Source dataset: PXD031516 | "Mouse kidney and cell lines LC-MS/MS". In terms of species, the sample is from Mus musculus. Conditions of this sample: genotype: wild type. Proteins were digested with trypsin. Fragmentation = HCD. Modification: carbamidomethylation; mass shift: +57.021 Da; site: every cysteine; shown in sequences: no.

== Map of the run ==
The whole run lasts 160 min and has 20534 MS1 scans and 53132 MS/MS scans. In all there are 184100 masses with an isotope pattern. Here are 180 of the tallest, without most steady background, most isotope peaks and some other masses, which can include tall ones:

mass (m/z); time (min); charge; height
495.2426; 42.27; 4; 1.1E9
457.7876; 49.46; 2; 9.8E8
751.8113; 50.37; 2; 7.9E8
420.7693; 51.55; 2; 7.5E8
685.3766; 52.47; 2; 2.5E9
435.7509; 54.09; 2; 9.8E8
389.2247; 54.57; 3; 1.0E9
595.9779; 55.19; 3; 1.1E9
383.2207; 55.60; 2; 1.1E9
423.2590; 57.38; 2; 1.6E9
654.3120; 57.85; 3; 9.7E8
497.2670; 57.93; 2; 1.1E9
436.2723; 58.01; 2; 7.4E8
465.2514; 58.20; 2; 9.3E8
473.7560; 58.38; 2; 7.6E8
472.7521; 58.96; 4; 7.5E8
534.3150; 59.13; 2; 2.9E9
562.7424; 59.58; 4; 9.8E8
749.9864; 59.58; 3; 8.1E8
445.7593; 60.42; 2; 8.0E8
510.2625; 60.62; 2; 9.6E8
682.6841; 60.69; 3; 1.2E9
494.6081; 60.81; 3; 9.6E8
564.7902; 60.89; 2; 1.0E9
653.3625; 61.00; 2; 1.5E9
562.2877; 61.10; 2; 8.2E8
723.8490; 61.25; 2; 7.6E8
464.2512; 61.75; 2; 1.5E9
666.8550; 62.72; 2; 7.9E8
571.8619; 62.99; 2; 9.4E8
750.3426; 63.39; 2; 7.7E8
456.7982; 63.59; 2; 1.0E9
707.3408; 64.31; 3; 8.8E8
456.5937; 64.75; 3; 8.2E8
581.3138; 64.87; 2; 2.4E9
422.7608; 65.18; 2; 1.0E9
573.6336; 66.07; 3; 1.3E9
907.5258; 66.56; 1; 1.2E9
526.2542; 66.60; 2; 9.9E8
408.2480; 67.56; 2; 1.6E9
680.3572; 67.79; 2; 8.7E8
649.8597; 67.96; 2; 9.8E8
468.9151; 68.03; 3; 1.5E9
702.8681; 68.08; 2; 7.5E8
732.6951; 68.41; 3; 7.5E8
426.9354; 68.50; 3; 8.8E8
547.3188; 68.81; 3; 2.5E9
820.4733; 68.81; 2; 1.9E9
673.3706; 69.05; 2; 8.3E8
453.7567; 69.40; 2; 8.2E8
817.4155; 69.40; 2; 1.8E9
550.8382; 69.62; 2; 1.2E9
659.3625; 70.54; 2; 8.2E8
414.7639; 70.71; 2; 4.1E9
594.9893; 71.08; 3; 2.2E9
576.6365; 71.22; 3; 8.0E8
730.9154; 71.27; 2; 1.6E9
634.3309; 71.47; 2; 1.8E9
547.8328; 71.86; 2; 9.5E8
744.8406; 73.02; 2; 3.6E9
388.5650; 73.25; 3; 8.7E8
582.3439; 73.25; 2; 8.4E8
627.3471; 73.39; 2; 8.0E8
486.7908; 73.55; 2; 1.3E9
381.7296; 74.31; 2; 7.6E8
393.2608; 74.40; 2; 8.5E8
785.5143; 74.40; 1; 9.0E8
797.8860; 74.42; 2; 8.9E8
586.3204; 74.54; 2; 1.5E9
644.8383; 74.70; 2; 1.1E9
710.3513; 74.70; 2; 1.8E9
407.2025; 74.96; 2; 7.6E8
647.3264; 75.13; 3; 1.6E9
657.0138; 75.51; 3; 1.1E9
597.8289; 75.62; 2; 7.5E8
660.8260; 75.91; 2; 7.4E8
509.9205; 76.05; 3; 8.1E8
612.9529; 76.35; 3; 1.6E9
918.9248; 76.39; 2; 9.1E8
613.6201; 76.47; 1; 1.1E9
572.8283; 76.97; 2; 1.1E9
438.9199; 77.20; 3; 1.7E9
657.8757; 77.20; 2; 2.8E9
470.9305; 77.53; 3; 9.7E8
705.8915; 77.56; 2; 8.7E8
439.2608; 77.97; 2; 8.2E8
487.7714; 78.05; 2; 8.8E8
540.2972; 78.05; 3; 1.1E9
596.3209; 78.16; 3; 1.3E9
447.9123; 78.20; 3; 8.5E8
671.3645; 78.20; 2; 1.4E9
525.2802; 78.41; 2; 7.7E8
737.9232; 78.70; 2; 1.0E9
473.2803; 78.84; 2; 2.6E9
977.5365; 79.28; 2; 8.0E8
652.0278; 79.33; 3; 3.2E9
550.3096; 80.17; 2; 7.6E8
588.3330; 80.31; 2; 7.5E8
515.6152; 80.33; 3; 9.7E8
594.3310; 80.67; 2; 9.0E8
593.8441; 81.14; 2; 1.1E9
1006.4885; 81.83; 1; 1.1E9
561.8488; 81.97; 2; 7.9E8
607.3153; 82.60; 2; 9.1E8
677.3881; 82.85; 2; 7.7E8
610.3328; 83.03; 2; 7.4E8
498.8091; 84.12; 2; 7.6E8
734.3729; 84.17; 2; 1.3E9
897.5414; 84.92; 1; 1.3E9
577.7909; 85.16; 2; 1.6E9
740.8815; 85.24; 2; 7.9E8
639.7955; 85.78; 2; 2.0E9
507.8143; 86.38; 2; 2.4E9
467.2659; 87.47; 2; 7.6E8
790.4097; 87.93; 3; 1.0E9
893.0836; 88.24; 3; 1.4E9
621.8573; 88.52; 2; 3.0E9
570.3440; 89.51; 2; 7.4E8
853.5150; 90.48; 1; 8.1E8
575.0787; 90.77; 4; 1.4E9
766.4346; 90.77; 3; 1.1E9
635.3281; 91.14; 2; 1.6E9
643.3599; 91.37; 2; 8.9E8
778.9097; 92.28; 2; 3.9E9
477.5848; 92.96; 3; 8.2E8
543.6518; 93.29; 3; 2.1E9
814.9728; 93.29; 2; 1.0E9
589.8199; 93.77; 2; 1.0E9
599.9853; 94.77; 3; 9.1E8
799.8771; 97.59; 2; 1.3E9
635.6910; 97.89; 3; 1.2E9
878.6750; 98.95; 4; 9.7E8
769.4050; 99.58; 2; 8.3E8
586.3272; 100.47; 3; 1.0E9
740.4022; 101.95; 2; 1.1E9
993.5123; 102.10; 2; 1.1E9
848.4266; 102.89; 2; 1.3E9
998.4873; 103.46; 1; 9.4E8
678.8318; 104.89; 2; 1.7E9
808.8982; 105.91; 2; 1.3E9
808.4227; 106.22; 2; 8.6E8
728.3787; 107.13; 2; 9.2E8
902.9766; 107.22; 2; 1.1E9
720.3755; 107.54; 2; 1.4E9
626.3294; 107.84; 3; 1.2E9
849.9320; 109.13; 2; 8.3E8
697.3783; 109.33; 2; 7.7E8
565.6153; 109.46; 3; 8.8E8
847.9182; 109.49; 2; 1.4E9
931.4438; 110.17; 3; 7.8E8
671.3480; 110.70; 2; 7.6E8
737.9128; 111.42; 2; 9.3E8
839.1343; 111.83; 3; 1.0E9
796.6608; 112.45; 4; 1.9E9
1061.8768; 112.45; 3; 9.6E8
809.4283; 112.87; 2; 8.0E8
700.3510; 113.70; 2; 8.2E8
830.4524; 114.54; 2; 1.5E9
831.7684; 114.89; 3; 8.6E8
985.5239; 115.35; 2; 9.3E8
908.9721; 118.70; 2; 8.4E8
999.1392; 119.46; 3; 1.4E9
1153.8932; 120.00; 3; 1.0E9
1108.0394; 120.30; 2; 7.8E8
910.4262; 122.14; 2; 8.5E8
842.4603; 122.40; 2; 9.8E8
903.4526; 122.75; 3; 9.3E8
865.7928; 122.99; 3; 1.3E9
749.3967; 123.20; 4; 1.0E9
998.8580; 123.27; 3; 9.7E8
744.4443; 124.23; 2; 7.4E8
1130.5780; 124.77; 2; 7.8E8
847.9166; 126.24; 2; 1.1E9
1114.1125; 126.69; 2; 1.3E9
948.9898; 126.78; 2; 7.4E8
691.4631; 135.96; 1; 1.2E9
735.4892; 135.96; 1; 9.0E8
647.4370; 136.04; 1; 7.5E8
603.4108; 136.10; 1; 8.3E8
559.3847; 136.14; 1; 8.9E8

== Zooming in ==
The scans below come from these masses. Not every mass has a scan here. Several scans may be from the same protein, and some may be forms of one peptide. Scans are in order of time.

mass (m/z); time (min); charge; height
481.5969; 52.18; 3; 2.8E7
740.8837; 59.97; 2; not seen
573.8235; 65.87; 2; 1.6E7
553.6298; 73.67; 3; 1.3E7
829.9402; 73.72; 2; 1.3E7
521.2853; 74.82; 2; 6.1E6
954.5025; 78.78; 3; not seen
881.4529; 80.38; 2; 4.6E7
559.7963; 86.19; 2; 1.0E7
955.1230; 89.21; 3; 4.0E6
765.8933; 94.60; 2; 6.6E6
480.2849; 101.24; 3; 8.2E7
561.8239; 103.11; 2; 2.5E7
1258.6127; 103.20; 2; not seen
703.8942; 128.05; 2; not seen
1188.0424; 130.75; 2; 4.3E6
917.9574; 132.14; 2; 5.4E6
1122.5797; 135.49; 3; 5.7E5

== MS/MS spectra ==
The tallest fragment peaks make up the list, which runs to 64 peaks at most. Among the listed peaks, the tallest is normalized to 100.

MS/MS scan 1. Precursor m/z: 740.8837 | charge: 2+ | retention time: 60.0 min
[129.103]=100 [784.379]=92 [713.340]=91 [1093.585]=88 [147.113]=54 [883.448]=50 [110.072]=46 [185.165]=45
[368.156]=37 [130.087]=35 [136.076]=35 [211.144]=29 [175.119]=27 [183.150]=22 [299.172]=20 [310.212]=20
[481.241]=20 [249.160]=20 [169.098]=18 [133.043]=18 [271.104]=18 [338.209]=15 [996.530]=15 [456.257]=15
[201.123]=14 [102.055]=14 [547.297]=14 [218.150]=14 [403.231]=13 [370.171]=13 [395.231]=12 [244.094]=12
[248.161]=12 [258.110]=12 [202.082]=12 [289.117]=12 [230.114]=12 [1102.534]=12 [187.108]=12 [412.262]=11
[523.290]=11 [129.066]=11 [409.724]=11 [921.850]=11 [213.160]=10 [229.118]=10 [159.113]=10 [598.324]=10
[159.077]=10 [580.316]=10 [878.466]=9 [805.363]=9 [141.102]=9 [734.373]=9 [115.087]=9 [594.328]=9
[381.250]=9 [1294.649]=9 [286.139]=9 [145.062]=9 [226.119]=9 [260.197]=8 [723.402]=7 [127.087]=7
Rank 1: VSGGSPLVAPCPSPR (0.99)
Fragment matches: C(cam) immonium = 133.043; a2 = 159.113; b2-H2O = 169.098; y1 = 175.119; b2 = 187.108; int. SGG = 202.082; b3-H2O = 226.119; int. SGGS = 289.117; int. PLV = 310.212; b5-H2O = 370.171; int. PLVA = 381.250; y4 = 456.257; y10++ = 547.297; b7-H2O = 580.316; b7 = 598.324; y6 = 713.340; y7 = 784.379; y8 = 883.448; y9 = 996.530; y10 = 1093.585; y13 = 1294.649

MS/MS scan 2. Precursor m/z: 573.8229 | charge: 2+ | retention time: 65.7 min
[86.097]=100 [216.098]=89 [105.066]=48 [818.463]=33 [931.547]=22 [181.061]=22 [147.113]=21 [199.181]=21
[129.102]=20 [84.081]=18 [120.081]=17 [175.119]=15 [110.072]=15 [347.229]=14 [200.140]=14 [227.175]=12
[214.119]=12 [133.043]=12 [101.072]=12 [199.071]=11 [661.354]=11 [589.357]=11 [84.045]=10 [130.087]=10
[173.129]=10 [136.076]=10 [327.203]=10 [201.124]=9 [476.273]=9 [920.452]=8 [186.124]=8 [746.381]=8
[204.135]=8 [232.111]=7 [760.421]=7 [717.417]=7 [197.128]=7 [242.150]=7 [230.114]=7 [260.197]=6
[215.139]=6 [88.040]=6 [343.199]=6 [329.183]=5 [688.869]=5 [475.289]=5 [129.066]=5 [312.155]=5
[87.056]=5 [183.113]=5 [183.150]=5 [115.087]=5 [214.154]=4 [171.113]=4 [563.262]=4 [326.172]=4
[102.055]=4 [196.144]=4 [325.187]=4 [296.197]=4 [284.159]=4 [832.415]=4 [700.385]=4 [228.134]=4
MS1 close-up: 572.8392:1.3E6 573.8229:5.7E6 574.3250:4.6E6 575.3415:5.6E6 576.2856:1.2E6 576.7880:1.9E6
Rank 1: SQITQLESLK (0.99)
Fragment matches: E-H2O immonium = 84.045; K-NH3 immonium = 84.081; L/I immonium = 86.097; Q immonium = 101.072; E immonium = 102.055; y1-H2O = 129.102; y1-NH3 = 130.087; y1 = 147.113; int. SL-CO = 173.129; int. SL-H2O = 183.113; int. IT-H2O = 197.128; b2-NH3 = 199.071; int. SL = 201.124; int. QI-CO = 214.154; int. IT = 215.139; b2 = 216.098; int. TQ = 230.114; int. QI = 242.150; y2 = 260.197; b3-NH3 = 312.155; int. QIT-H2O = 325.187; b3 = 329.183; int. QIT = 343.199; y3 = 347.229; y4 = 476.273; y5 = 589.357; y6-NH3 = 700.385; y6 = 717.417; y7 = 818.463; y8 = 931.547

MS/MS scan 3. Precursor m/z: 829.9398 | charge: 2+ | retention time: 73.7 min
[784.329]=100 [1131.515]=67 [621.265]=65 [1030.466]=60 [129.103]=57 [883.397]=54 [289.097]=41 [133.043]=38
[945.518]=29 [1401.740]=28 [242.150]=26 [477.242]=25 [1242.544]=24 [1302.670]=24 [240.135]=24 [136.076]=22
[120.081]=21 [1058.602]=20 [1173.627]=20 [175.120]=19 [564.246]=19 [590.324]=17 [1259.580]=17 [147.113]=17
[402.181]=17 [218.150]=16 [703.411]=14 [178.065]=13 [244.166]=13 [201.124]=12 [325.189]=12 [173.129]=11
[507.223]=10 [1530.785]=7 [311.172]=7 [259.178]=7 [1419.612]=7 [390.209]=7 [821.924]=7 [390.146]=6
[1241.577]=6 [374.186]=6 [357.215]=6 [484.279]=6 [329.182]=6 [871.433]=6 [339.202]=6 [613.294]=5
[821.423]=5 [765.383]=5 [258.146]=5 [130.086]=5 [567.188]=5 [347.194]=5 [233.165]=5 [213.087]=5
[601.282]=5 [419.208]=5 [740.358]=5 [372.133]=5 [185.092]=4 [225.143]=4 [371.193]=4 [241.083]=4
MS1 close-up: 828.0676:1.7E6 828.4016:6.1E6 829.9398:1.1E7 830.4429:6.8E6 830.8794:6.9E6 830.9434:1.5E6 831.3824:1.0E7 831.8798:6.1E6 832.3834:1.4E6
Rank 1: KEVEDLNQLLSSQR (0.99)
Fragment matches: y1 = 175.120; b2-H2O = 240.135; b2 = 258.146; b3-H2O = 339.202; b3 = 357.215; y3 = 390.209; y4 = 477.242; y5 = 590.324; b5 = 601.282; y6 = 703.411; prec-NH3++ = 821.423; prec-NH3++ iso1 = 821.924; y8 = 945.518; y9 = 1058.602; y10 = 1173.627; y11 = 1302.670; y12 = 1401.740; y13 = 1530.785

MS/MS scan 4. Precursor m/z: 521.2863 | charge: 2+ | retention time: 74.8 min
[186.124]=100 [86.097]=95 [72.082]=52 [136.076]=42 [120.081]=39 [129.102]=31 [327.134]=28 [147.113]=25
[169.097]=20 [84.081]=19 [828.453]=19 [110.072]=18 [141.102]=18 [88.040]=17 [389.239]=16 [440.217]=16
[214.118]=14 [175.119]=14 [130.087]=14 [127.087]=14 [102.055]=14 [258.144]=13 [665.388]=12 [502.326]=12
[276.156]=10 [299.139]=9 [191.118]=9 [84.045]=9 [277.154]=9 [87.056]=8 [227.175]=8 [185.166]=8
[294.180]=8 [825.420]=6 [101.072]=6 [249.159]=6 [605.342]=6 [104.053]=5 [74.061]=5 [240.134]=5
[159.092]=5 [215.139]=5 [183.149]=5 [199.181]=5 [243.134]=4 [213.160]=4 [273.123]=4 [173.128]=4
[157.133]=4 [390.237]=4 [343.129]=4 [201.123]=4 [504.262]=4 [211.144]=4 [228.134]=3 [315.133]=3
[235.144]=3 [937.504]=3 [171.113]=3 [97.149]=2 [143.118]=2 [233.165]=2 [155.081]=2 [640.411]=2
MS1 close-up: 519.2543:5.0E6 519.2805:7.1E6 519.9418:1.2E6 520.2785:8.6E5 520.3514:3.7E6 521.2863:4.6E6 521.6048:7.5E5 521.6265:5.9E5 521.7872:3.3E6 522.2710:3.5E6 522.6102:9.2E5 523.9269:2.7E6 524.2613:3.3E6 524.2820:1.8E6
Rank 1: NVYYLLEK (0.99)
Fragment matches: V immonium = 72.082; E-H2O immonium = 84.045; K-NH3 immonium = 84.081; L/I immonium = 86.097; a1 = 87.056; E immonium = 102.055; y1-H2O = 129.102; y1-NH3 = 130.087; Y immonium = 136.076; y1 = 147.113; a2 = 186.124; int. LL-CO = 199.181; b2 = 214.118; int. LE-CO = 215.139; int. LL = 227.175; int. LE = 243.134; int. YL-CO = 249.159; y2-H2O = 258.144; y2 = 276.156; int. YL = 277.154; int. YY-CO = 299.139; int. YY = 327.134; y3 = 389.239; int. YLL = 390.237; int. YYL = 440.217; y4 = 502.326; y5 = 665.388; y6 = 828.453

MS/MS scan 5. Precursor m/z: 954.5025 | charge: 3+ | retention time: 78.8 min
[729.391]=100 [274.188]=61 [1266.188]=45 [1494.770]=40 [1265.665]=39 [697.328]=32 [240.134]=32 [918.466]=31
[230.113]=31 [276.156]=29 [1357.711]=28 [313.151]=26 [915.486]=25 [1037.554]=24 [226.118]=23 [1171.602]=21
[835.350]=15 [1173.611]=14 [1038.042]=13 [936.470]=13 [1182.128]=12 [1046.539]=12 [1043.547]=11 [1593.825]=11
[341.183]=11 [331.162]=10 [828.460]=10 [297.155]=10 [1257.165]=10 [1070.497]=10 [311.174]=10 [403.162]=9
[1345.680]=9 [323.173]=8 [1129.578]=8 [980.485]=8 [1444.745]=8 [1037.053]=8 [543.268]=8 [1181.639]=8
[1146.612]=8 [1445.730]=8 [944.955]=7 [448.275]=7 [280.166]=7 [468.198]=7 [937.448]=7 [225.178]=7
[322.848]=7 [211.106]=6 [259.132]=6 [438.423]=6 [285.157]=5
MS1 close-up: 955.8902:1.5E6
Rank 1: TAGTPAATVQQLQVHSVQQSVPVTQER isolated at M+1 (0.45); else TAGTPAATVQ(+0.98)QLQVHSVQQSVPVTQER (0.20); else TAGTPAATVQQ(+0.98)LQVHSVQQSVPVTQER (0.15); else TAGTPAATVQQLQ(+0.98)VHSVQQSVPVTQER (0.10)
Fragment matches for the leading candidate: b3 = 230.113; int. PAA = 240.134; b4-H2O = 313.151; b4 = 331.162; int. TPAA = 341.183; y6 = 729.391; y7 = 828.460; y8 = 915.486; y18-H2O++ = 1037.053; y18-NH3++ = 1037.554; y9 = 1043.547; y10 = 1171.602; y21++ = 1181.639; y23-NH3++ = 1257.165; y23++ = 1265.665; y12 = 1357.711; y13 = 1494.770; y14 = 1593.825

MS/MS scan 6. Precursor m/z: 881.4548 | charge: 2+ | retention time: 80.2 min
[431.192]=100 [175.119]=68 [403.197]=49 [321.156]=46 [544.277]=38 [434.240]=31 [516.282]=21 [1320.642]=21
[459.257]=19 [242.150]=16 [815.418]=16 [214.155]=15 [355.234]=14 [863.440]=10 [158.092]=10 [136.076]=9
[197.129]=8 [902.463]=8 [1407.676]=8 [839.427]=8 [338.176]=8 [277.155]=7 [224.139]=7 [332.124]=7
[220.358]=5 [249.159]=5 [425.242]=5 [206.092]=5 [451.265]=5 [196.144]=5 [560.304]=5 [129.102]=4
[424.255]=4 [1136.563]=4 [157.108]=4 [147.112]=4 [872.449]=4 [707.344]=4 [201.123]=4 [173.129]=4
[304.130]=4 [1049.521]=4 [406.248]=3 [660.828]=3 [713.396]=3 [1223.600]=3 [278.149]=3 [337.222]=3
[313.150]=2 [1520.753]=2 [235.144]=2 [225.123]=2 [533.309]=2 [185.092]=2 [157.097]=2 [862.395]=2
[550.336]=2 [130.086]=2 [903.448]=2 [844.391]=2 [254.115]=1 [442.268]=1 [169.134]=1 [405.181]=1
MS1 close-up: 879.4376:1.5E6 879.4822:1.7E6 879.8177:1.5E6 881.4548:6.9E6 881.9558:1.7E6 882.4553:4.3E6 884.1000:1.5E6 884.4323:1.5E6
Rank 1: QLLSPSSFSPSATPSQK (0.99)
Fragment matches: y1-H2O = 129.102; y1-NH3 = 130.086; y1 = 147.112; a2 = 214.155; b2-H2O = 224.139; b2-NH3 = 225.123; b2 = 242.150; int. PSQ = 313.150; b3-H2O = 337.222; b3 = 355.234; b4-H2O = 424.255; b4-NH3 = 425.242; b4 = 442.268; y4 = 459.257; y5 = 560.304; y13++ = 660.828; b7 = 713.396; y8 = 815.418; prec-H2O++ = 872.449; y9 = 902.463; y10 = 1049.521; y11 = 1136.563; y12 = 1223.600; y13 = 1320.642; y14 = 1407.676; y15 = 1520.753

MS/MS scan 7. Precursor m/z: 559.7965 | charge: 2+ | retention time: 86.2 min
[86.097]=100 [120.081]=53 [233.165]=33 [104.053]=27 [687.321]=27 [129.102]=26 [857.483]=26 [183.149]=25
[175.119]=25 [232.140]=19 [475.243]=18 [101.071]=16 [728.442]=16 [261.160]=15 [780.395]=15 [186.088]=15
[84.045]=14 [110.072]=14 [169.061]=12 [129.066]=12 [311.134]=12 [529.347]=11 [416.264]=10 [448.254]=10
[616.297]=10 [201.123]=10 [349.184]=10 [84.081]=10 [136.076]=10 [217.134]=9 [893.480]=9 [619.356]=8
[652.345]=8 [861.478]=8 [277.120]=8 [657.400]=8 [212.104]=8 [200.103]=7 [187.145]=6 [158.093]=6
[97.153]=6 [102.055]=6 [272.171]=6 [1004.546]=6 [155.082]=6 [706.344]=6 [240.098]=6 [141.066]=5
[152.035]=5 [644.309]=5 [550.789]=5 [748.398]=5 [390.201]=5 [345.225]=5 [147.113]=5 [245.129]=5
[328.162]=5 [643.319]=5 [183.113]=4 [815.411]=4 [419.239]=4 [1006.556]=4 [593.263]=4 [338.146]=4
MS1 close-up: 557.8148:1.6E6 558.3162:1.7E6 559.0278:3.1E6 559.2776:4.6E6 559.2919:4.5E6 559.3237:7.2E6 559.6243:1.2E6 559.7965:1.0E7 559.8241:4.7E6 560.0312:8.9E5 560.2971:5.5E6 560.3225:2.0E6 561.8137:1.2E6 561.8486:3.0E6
Rank 1: QELESLFPR (0.99)
Fragment matches: E-H2O immonium = 84.045; L/I immonium = 86.097; a1 = 101.071; E immonium = 102.055; F immonium = 120.081; y1-NH3 = 158.093; y1 = 175.119; b2-H2O = 240.098; y2 = 272.171; y3 = 419.239; prec-H2O++ = 550.789; y5 = 619.356; y6 = 748.398; y7 = 861.478
Looks chimeric with: IFEAQIAGLR/2 at m/z 559.32, with b2 = 261.160; y3 = 345.225; b3 = 390.201; y4 = 416.264; y5 = 529.347; y6 = 657.400; y7 = 728.442; y8 = 857.483; y9 = 1004.546

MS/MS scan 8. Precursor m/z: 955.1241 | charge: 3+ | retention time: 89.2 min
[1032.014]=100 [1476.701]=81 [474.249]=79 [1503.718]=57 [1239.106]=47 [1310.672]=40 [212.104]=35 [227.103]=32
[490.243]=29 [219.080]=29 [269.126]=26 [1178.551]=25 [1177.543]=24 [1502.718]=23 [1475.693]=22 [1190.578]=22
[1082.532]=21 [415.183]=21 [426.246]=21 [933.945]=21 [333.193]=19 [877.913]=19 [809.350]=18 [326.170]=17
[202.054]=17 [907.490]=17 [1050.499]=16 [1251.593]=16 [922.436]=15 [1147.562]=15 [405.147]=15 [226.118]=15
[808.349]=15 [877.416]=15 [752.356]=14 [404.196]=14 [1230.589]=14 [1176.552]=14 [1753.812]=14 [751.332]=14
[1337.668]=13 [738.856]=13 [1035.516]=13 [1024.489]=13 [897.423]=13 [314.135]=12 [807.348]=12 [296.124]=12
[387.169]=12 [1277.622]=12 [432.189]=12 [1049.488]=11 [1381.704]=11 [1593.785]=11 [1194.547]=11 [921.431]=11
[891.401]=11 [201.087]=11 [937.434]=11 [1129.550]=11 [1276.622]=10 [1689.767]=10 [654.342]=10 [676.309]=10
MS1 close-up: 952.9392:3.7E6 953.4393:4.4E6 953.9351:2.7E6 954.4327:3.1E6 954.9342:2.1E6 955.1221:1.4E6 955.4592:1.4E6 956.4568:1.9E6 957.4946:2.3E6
Rank 1: AEWPSETPVLCQQCGGRPGVTFTSAK (0.90)
Fragment matches: b2 = 201.087; int. PSE-H2O = 296.124; int. PSE = 314.135; b3 = 387.169; int. PSET = 415.183; y6 = 654.342; y16++ = 877.416; y16++ iso1 = 877.913; y9 = 907.490; y17++ = 933.945; y19++ = 1032.014; y20++ = 1082.532; y22++ = 1190.578; y23-NH3++ = 1230.589; y23++ = 1239.106; y13 = 1337.668; y15 = 1593.785; y16 = 1753.812

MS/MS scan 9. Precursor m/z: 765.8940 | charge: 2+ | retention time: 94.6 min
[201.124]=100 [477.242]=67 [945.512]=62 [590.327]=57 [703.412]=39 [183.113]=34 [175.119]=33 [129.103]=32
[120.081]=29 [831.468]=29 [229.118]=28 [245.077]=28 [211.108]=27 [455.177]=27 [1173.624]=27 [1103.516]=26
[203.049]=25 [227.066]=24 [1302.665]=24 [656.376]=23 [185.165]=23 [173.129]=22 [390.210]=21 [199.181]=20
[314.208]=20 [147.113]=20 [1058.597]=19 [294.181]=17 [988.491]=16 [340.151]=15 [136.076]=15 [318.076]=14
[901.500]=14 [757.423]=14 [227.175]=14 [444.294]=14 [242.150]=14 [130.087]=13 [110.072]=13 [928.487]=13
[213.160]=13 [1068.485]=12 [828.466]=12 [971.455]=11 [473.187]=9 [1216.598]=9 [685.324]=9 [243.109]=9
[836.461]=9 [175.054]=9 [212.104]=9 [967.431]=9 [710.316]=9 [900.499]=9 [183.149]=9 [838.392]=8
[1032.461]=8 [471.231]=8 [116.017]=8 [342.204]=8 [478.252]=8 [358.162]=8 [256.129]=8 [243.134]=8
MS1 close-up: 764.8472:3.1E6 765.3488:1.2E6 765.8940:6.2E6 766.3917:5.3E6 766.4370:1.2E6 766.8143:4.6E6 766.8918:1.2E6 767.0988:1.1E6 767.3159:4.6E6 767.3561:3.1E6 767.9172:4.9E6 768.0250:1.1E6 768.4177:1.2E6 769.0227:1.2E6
Compared with scan 3, this peptide measures about 128.09 Da lighter. Shared peaks include that scan's y3, y4, y5, y6, y8, y9, y10 and y11. Shifted by that mass: scan 3's b3 to 229.118 (b2 here), b5 to 473.187 (b4 here).
Rank 1: EVEDLNQLLSSQR (0.99)
Fragment matches: y1 = 175.119; int. LL-CO = 199.181; a2 = 201.124; b2-H2O = 211.108; int. ED-H2O = 227.066; int. LL = 227.175; b2 = 229.118; int. QL = 242.150; int. NQ = 243.109; int. ED = 245.077; int. LLS = 314.208; b3-H2O = 340.151; b3 = 358.162; y3 = 390.210; b4-H2O = 455.177; b4 = 473.187; y4 = 477.242; y5 = 590.327; y6 = 703.412; y7 = 831.468; y8-NH3 = 928.487; y8 = 945.512; y9 = 1058.597; y10 = 1173.624; y11 = 1302.665

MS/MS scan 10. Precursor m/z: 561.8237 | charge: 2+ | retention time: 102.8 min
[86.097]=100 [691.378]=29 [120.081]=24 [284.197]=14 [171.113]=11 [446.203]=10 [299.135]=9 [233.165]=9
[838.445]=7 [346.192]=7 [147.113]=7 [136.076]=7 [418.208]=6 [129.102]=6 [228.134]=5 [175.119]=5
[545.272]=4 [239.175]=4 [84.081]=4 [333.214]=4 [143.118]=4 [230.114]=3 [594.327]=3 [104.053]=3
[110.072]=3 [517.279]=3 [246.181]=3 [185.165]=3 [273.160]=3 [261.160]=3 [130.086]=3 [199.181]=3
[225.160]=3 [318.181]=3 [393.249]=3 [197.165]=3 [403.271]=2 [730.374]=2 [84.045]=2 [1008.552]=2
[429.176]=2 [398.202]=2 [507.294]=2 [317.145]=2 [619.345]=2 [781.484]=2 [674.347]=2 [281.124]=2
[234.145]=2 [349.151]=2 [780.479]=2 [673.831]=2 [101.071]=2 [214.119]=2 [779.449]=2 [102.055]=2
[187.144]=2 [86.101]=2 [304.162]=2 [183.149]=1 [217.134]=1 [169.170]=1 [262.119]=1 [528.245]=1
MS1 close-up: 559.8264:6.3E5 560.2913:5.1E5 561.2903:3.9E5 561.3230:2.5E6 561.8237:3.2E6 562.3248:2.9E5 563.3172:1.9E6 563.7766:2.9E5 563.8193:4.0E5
Rank 1: no peptide assigned

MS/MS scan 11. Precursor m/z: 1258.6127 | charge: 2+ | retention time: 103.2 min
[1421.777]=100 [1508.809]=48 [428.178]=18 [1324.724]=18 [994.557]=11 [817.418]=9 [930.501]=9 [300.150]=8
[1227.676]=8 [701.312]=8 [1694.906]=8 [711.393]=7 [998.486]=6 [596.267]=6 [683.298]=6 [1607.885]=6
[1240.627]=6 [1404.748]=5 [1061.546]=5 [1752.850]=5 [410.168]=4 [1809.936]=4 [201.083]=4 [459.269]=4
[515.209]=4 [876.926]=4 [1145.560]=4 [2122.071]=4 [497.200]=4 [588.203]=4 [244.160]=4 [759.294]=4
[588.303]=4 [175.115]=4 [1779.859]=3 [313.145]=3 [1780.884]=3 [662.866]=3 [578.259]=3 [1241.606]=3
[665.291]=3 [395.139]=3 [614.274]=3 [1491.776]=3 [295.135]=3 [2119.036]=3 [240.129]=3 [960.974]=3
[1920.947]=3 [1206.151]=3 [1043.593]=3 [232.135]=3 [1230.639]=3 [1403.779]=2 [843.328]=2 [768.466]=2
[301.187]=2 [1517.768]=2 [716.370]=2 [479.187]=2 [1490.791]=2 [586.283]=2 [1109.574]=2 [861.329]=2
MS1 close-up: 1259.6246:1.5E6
Rank 1: SFCPGGTDSVSPPPSIITQENLGR (0.99)
Fragment matches: b3 = 395.139; int. PGGTD = 428.178; y4 = 459.269; int. PGGTDS = 515.209; y12++ = 662.866; y13++ = 711.393; y6 = 716.370; y7 = 817.418; y8 = 930.501; y9 = 1043.593; y21++ = 1061.546; y11 = 1227.676; y12 = 1324.724; y13-H2O = 1403.779; y13-NH3 = 1404.748; y13 = 1421.777; y14-H2O = 1490.791; y14-NH3 = 1491.776; y14 = 1508.809; y15 = 1607.885; y16 = 1694.906; y17 = 1809.936; y21 = 2122.071

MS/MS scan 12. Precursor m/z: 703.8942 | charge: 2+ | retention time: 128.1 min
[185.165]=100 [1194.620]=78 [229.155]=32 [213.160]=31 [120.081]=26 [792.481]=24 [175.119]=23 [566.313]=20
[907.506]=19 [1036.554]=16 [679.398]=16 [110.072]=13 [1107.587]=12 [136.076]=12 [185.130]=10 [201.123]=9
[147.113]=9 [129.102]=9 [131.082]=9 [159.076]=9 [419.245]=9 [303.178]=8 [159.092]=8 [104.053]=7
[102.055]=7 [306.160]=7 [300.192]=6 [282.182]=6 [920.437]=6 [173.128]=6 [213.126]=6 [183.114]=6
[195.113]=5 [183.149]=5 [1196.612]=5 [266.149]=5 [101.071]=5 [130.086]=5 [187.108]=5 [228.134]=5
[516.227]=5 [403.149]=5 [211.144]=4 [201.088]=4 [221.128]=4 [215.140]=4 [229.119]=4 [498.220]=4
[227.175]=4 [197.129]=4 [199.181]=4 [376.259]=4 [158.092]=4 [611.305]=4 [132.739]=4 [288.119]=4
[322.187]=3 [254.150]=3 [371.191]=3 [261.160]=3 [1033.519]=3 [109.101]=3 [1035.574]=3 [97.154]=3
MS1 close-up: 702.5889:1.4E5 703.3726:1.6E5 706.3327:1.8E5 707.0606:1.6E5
Rank 1: VISAEDLLFLMR (0.90)
Fragment matches: E immonium = 102.055; M immonium = 104.053; F immonium = 120.081; int. SA-CO = 131.082; y1-NH3 = 158.092; int. SA = 159.076; int. IS-CO = 173.128; y1 = 175.119; int. IS-H2O = 183.114; a2 = 185.165; int. LL-CO = 199.181; int. AE = 201.088; int. IS = 201.123; b2 = 213.160; int. LL = 227.175; int. DL = 229.119; int. LF = 261.160; b3-H2O = 282.182; int. SAE = 288.119; b3 = 300.192; y2 = 306.160; int. SAED = 403.149; y3 = 419.245; y4 = 566.313; y5 = 679.398; y6 = 792.481; y7 = 907.506; y8 = 1036.554; y9 = 1107.587; y10 = 1194.620

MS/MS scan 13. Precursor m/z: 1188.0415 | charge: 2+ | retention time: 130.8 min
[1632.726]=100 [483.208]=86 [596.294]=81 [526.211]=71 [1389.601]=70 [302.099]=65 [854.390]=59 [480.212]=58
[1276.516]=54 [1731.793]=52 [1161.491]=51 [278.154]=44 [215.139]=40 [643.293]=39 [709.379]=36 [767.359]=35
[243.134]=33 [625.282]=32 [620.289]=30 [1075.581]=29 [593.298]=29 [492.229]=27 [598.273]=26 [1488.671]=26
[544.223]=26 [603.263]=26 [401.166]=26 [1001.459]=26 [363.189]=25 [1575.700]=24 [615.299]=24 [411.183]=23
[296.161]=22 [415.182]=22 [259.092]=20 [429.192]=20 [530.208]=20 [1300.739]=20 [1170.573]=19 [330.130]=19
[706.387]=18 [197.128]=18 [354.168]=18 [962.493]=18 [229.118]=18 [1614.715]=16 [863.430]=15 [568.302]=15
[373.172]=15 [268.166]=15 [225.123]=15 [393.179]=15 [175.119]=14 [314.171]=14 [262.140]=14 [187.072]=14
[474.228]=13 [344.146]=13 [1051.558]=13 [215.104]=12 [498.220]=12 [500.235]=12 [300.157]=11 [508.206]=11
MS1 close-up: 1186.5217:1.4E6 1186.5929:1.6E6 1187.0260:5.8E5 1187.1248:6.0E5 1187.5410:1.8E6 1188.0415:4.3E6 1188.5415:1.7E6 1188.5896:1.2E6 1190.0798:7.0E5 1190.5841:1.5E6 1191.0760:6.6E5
Rank 1: ELADDVVGSVLDCFSFQETDK isolated at M+1 (0.99)
Fragment matches: int. AD = 187.072; int. DV = 215.104; a2 = 215.139; b2-H2O = 225.123; int. LD = 229.118; b2 = 243.134; y2 = 262.140; b3-H2O = 296.161; int. LAD = 300.157; int. ADD = 302.099; b3 = 314.171; int. DDV = 330.130; y3 = 363.189; int. ADDV = 401.166; b4-H2O = 411.183; int. LADD = 415.182; y4 = 492.229; b5-H2O = 526.211; b5 = 544.223; y5-NH3 = 603.263; a6 = 615.299; y5 = 620.289; b6-H2O = 625.282; b6 = 643.293; y6 = 767.359; y7 = 854.390; y8 = 1001.459; y9 = 1161.491; y10 = 1276.516; y11 = 1389.601; y12 = 1488.671; y13 = 1575.700; y14-H2O = 1614.715; y14 = 1632.726; y15 = 1731.793

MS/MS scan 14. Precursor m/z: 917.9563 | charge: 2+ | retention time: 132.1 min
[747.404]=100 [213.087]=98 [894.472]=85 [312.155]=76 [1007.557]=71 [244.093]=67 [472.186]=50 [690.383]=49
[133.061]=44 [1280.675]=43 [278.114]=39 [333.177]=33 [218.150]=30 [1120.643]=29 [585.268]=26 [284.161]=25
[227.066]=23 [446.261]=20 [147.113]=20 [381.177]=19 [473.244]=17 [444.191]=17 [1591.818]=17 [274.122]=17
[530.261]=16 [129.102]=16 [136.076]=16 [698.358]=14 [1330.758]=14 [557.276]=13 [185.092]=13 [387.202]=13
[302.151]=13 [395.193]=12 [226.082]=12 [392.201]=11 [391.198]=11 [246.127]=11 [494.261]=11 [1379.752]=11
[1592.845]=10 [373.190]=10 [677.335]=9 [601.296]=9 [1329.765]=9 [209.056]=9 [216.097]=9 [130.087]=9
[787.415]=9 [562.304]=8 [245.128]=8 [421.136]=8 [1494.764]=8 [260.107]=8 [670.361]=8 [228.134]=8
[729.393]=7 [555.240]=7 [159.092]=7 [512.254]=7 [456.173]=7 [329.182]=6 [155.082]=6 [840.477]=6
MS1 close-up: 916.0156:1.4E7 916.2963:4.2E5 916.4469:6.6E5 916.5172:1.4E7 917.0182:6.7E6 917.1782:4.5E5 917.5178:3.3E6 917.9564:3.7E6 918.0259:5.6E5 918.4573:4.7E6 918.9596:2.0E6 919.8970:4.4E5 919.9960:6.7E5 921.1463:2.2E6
Rank 1: DQPDVCILFGPFLDAK (0.99)
Fragment matches: y1-H2O = 129.102; y1-NH3 = 130.087; y1 = 147.113; int. GP = 155.082; int. PD-CO = 185.092; int. PD = 213.087; a2 = 216.097; y2 = 218.150; b2-H2O = 226.082; b2-NH3 = 227.066; b2 = 244.093; int. PF = 245.128; int. CI-CO = 246.127; int. VC = 260.107; int. CI = 274.122; int. FGP = 302.151; int. PDV = 312.155; y3 = 333.177; int. VCI = 373.190; y4 = 446.261; b4 = 456.173; int. PDVC = 472.186; b5 = 555.240; int. PDVCI = 585.268; y6 = 690.383; int. PDVCIL = 698.358; y7-H2O = 729.393; y7 = 747.404; y14-H2O++ = 787.415; y8 = 894.472; y9 = 1007.557; y10 = 1120.643; y11 = 1280.675; y12 = 1379.752; y13 = 1494.764; y14 = 1591.818

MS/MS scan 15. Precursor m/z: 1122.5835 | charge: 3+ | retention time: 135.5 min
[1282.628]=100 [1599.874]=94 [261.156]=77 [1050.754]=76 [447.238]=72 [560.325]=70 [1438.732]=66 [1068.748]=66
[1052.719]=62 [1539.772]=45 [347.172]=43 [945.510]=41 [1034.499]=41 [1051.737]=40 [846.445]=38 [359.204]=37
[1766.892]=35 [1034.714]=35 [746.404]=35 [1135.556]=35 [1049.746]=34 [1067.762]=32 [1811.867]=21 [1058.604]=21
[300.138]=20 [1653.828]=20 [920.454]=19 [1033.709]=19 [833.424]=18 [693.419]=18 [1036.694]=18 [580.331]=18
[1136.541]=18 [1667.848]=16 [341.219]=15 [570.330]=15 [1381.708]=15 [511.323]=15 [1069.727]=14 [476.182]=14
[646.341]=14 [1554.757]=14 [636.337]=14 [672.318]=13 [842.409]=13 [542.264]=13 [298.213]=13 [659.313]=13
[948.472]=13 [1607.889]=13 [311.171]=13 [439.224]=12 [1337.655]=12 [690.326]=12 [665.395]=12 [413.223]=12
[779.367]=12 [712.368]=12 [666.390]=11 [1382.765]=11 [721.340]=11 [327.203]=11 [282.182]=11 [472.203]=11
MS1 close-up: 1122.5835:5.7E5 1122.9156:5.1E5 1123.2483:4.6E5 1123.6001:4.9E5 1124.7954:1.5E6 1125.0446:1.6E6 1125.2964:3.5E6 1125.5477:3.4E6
Rank 1: VIINAATLTGAMDVALGSGATGVFTNSSWLWNK (0.90)
Fragment matches: y2 = 261.156; int. IIN = 341.219; y3 = 447.238; b5 = 511.323; y4 = 560.325; b7-H2O = 665.395; b7-NH3 = 666.390; y5 = 746.404; y6 = 833.424; y7 = 920.454; y8 = 1034.499; y9 = 1135.556; y10 = 1282.628; y11 = 1381.708; y12 = 1438.732; y13 = 1539.772; y15 = 1667.848; y17 = 1811.867

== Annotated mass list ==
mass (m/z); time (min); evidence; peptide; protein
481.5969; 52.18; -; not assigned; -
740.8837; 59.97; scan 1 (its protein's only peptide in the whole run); VSGGSPLVAPCPSPR; Setd6 (rests on one peptide)
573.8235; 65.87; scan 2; SQITQLESLK; Cep55
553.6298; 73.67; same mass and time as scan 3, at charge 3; KEVEDLNQLLSSQR; Cep55
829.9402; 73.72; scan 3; KEVEDLNQLLSSQR; Cep55
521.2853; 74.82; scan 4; NVYYLLEK; Cep55
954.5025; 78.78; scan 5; TAGTPAATVQQLQVHSVQQSVPVTQER isolated at M+1 (modification uncertain); Rfx1
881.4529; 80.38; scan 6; QLLSPSSFSPSATPSQK; Pola2
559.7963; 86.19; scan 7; QELESLFPR; Tbcd
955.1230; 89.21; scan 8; AEWPSETPVLCQQCGGRPGVTFTSAK; Ube2o
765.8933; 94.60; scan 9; EVEDLNQLLSSQR; Cep55
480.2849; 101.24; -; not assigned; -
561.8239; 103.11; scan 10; not assigned; -
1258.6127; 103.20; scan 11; SFCPGGTDSVSPPPSIITQENLGR; Ube2o
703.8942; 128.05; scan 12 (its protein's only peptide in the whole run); VISAEDLLFLMR; Supt3 (rests on one peptide)
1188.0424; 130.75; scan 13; ELADDVVGSVLDCFSFQETDK isolated at M+1; Tbcd
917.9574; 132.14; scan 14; DQPDVCILFGPFLDAK; Pola2
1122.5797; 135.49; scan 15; VIINAATLTGAMDVALGSGATGVFTNSSWLWNK; Lap3

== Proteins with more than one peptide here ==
- Scans 2, 3, 4 and 9: 4 peptides of Centrosomal protein of 55 kDa (Cep55, Q8BT07). These scans cover residues 73-80, 273-286 and 388-397 of its 462 residues.
- Scans 6 and 14: 2 peptides of DNA polymerase alpha subunit B (Pola2, P33611). These scans cover residues 144-160 and 370-385 of its 600 residues.
- Scans 7 and 13: 2 peptides of Tubulin-specific chaperone D (Tbcd, Q8BYA0). These scans cover residues 396-416 and 946-954 of its 1196 residues.
- Scans 8 and 11: 2 peptides of (E3-independent) E2 ubiquitin-conjugating enzyme UBE2O (Ube2o, Q6ZPJ3). These scans cover residues 307-330 and 897-922 of its 1288 residues.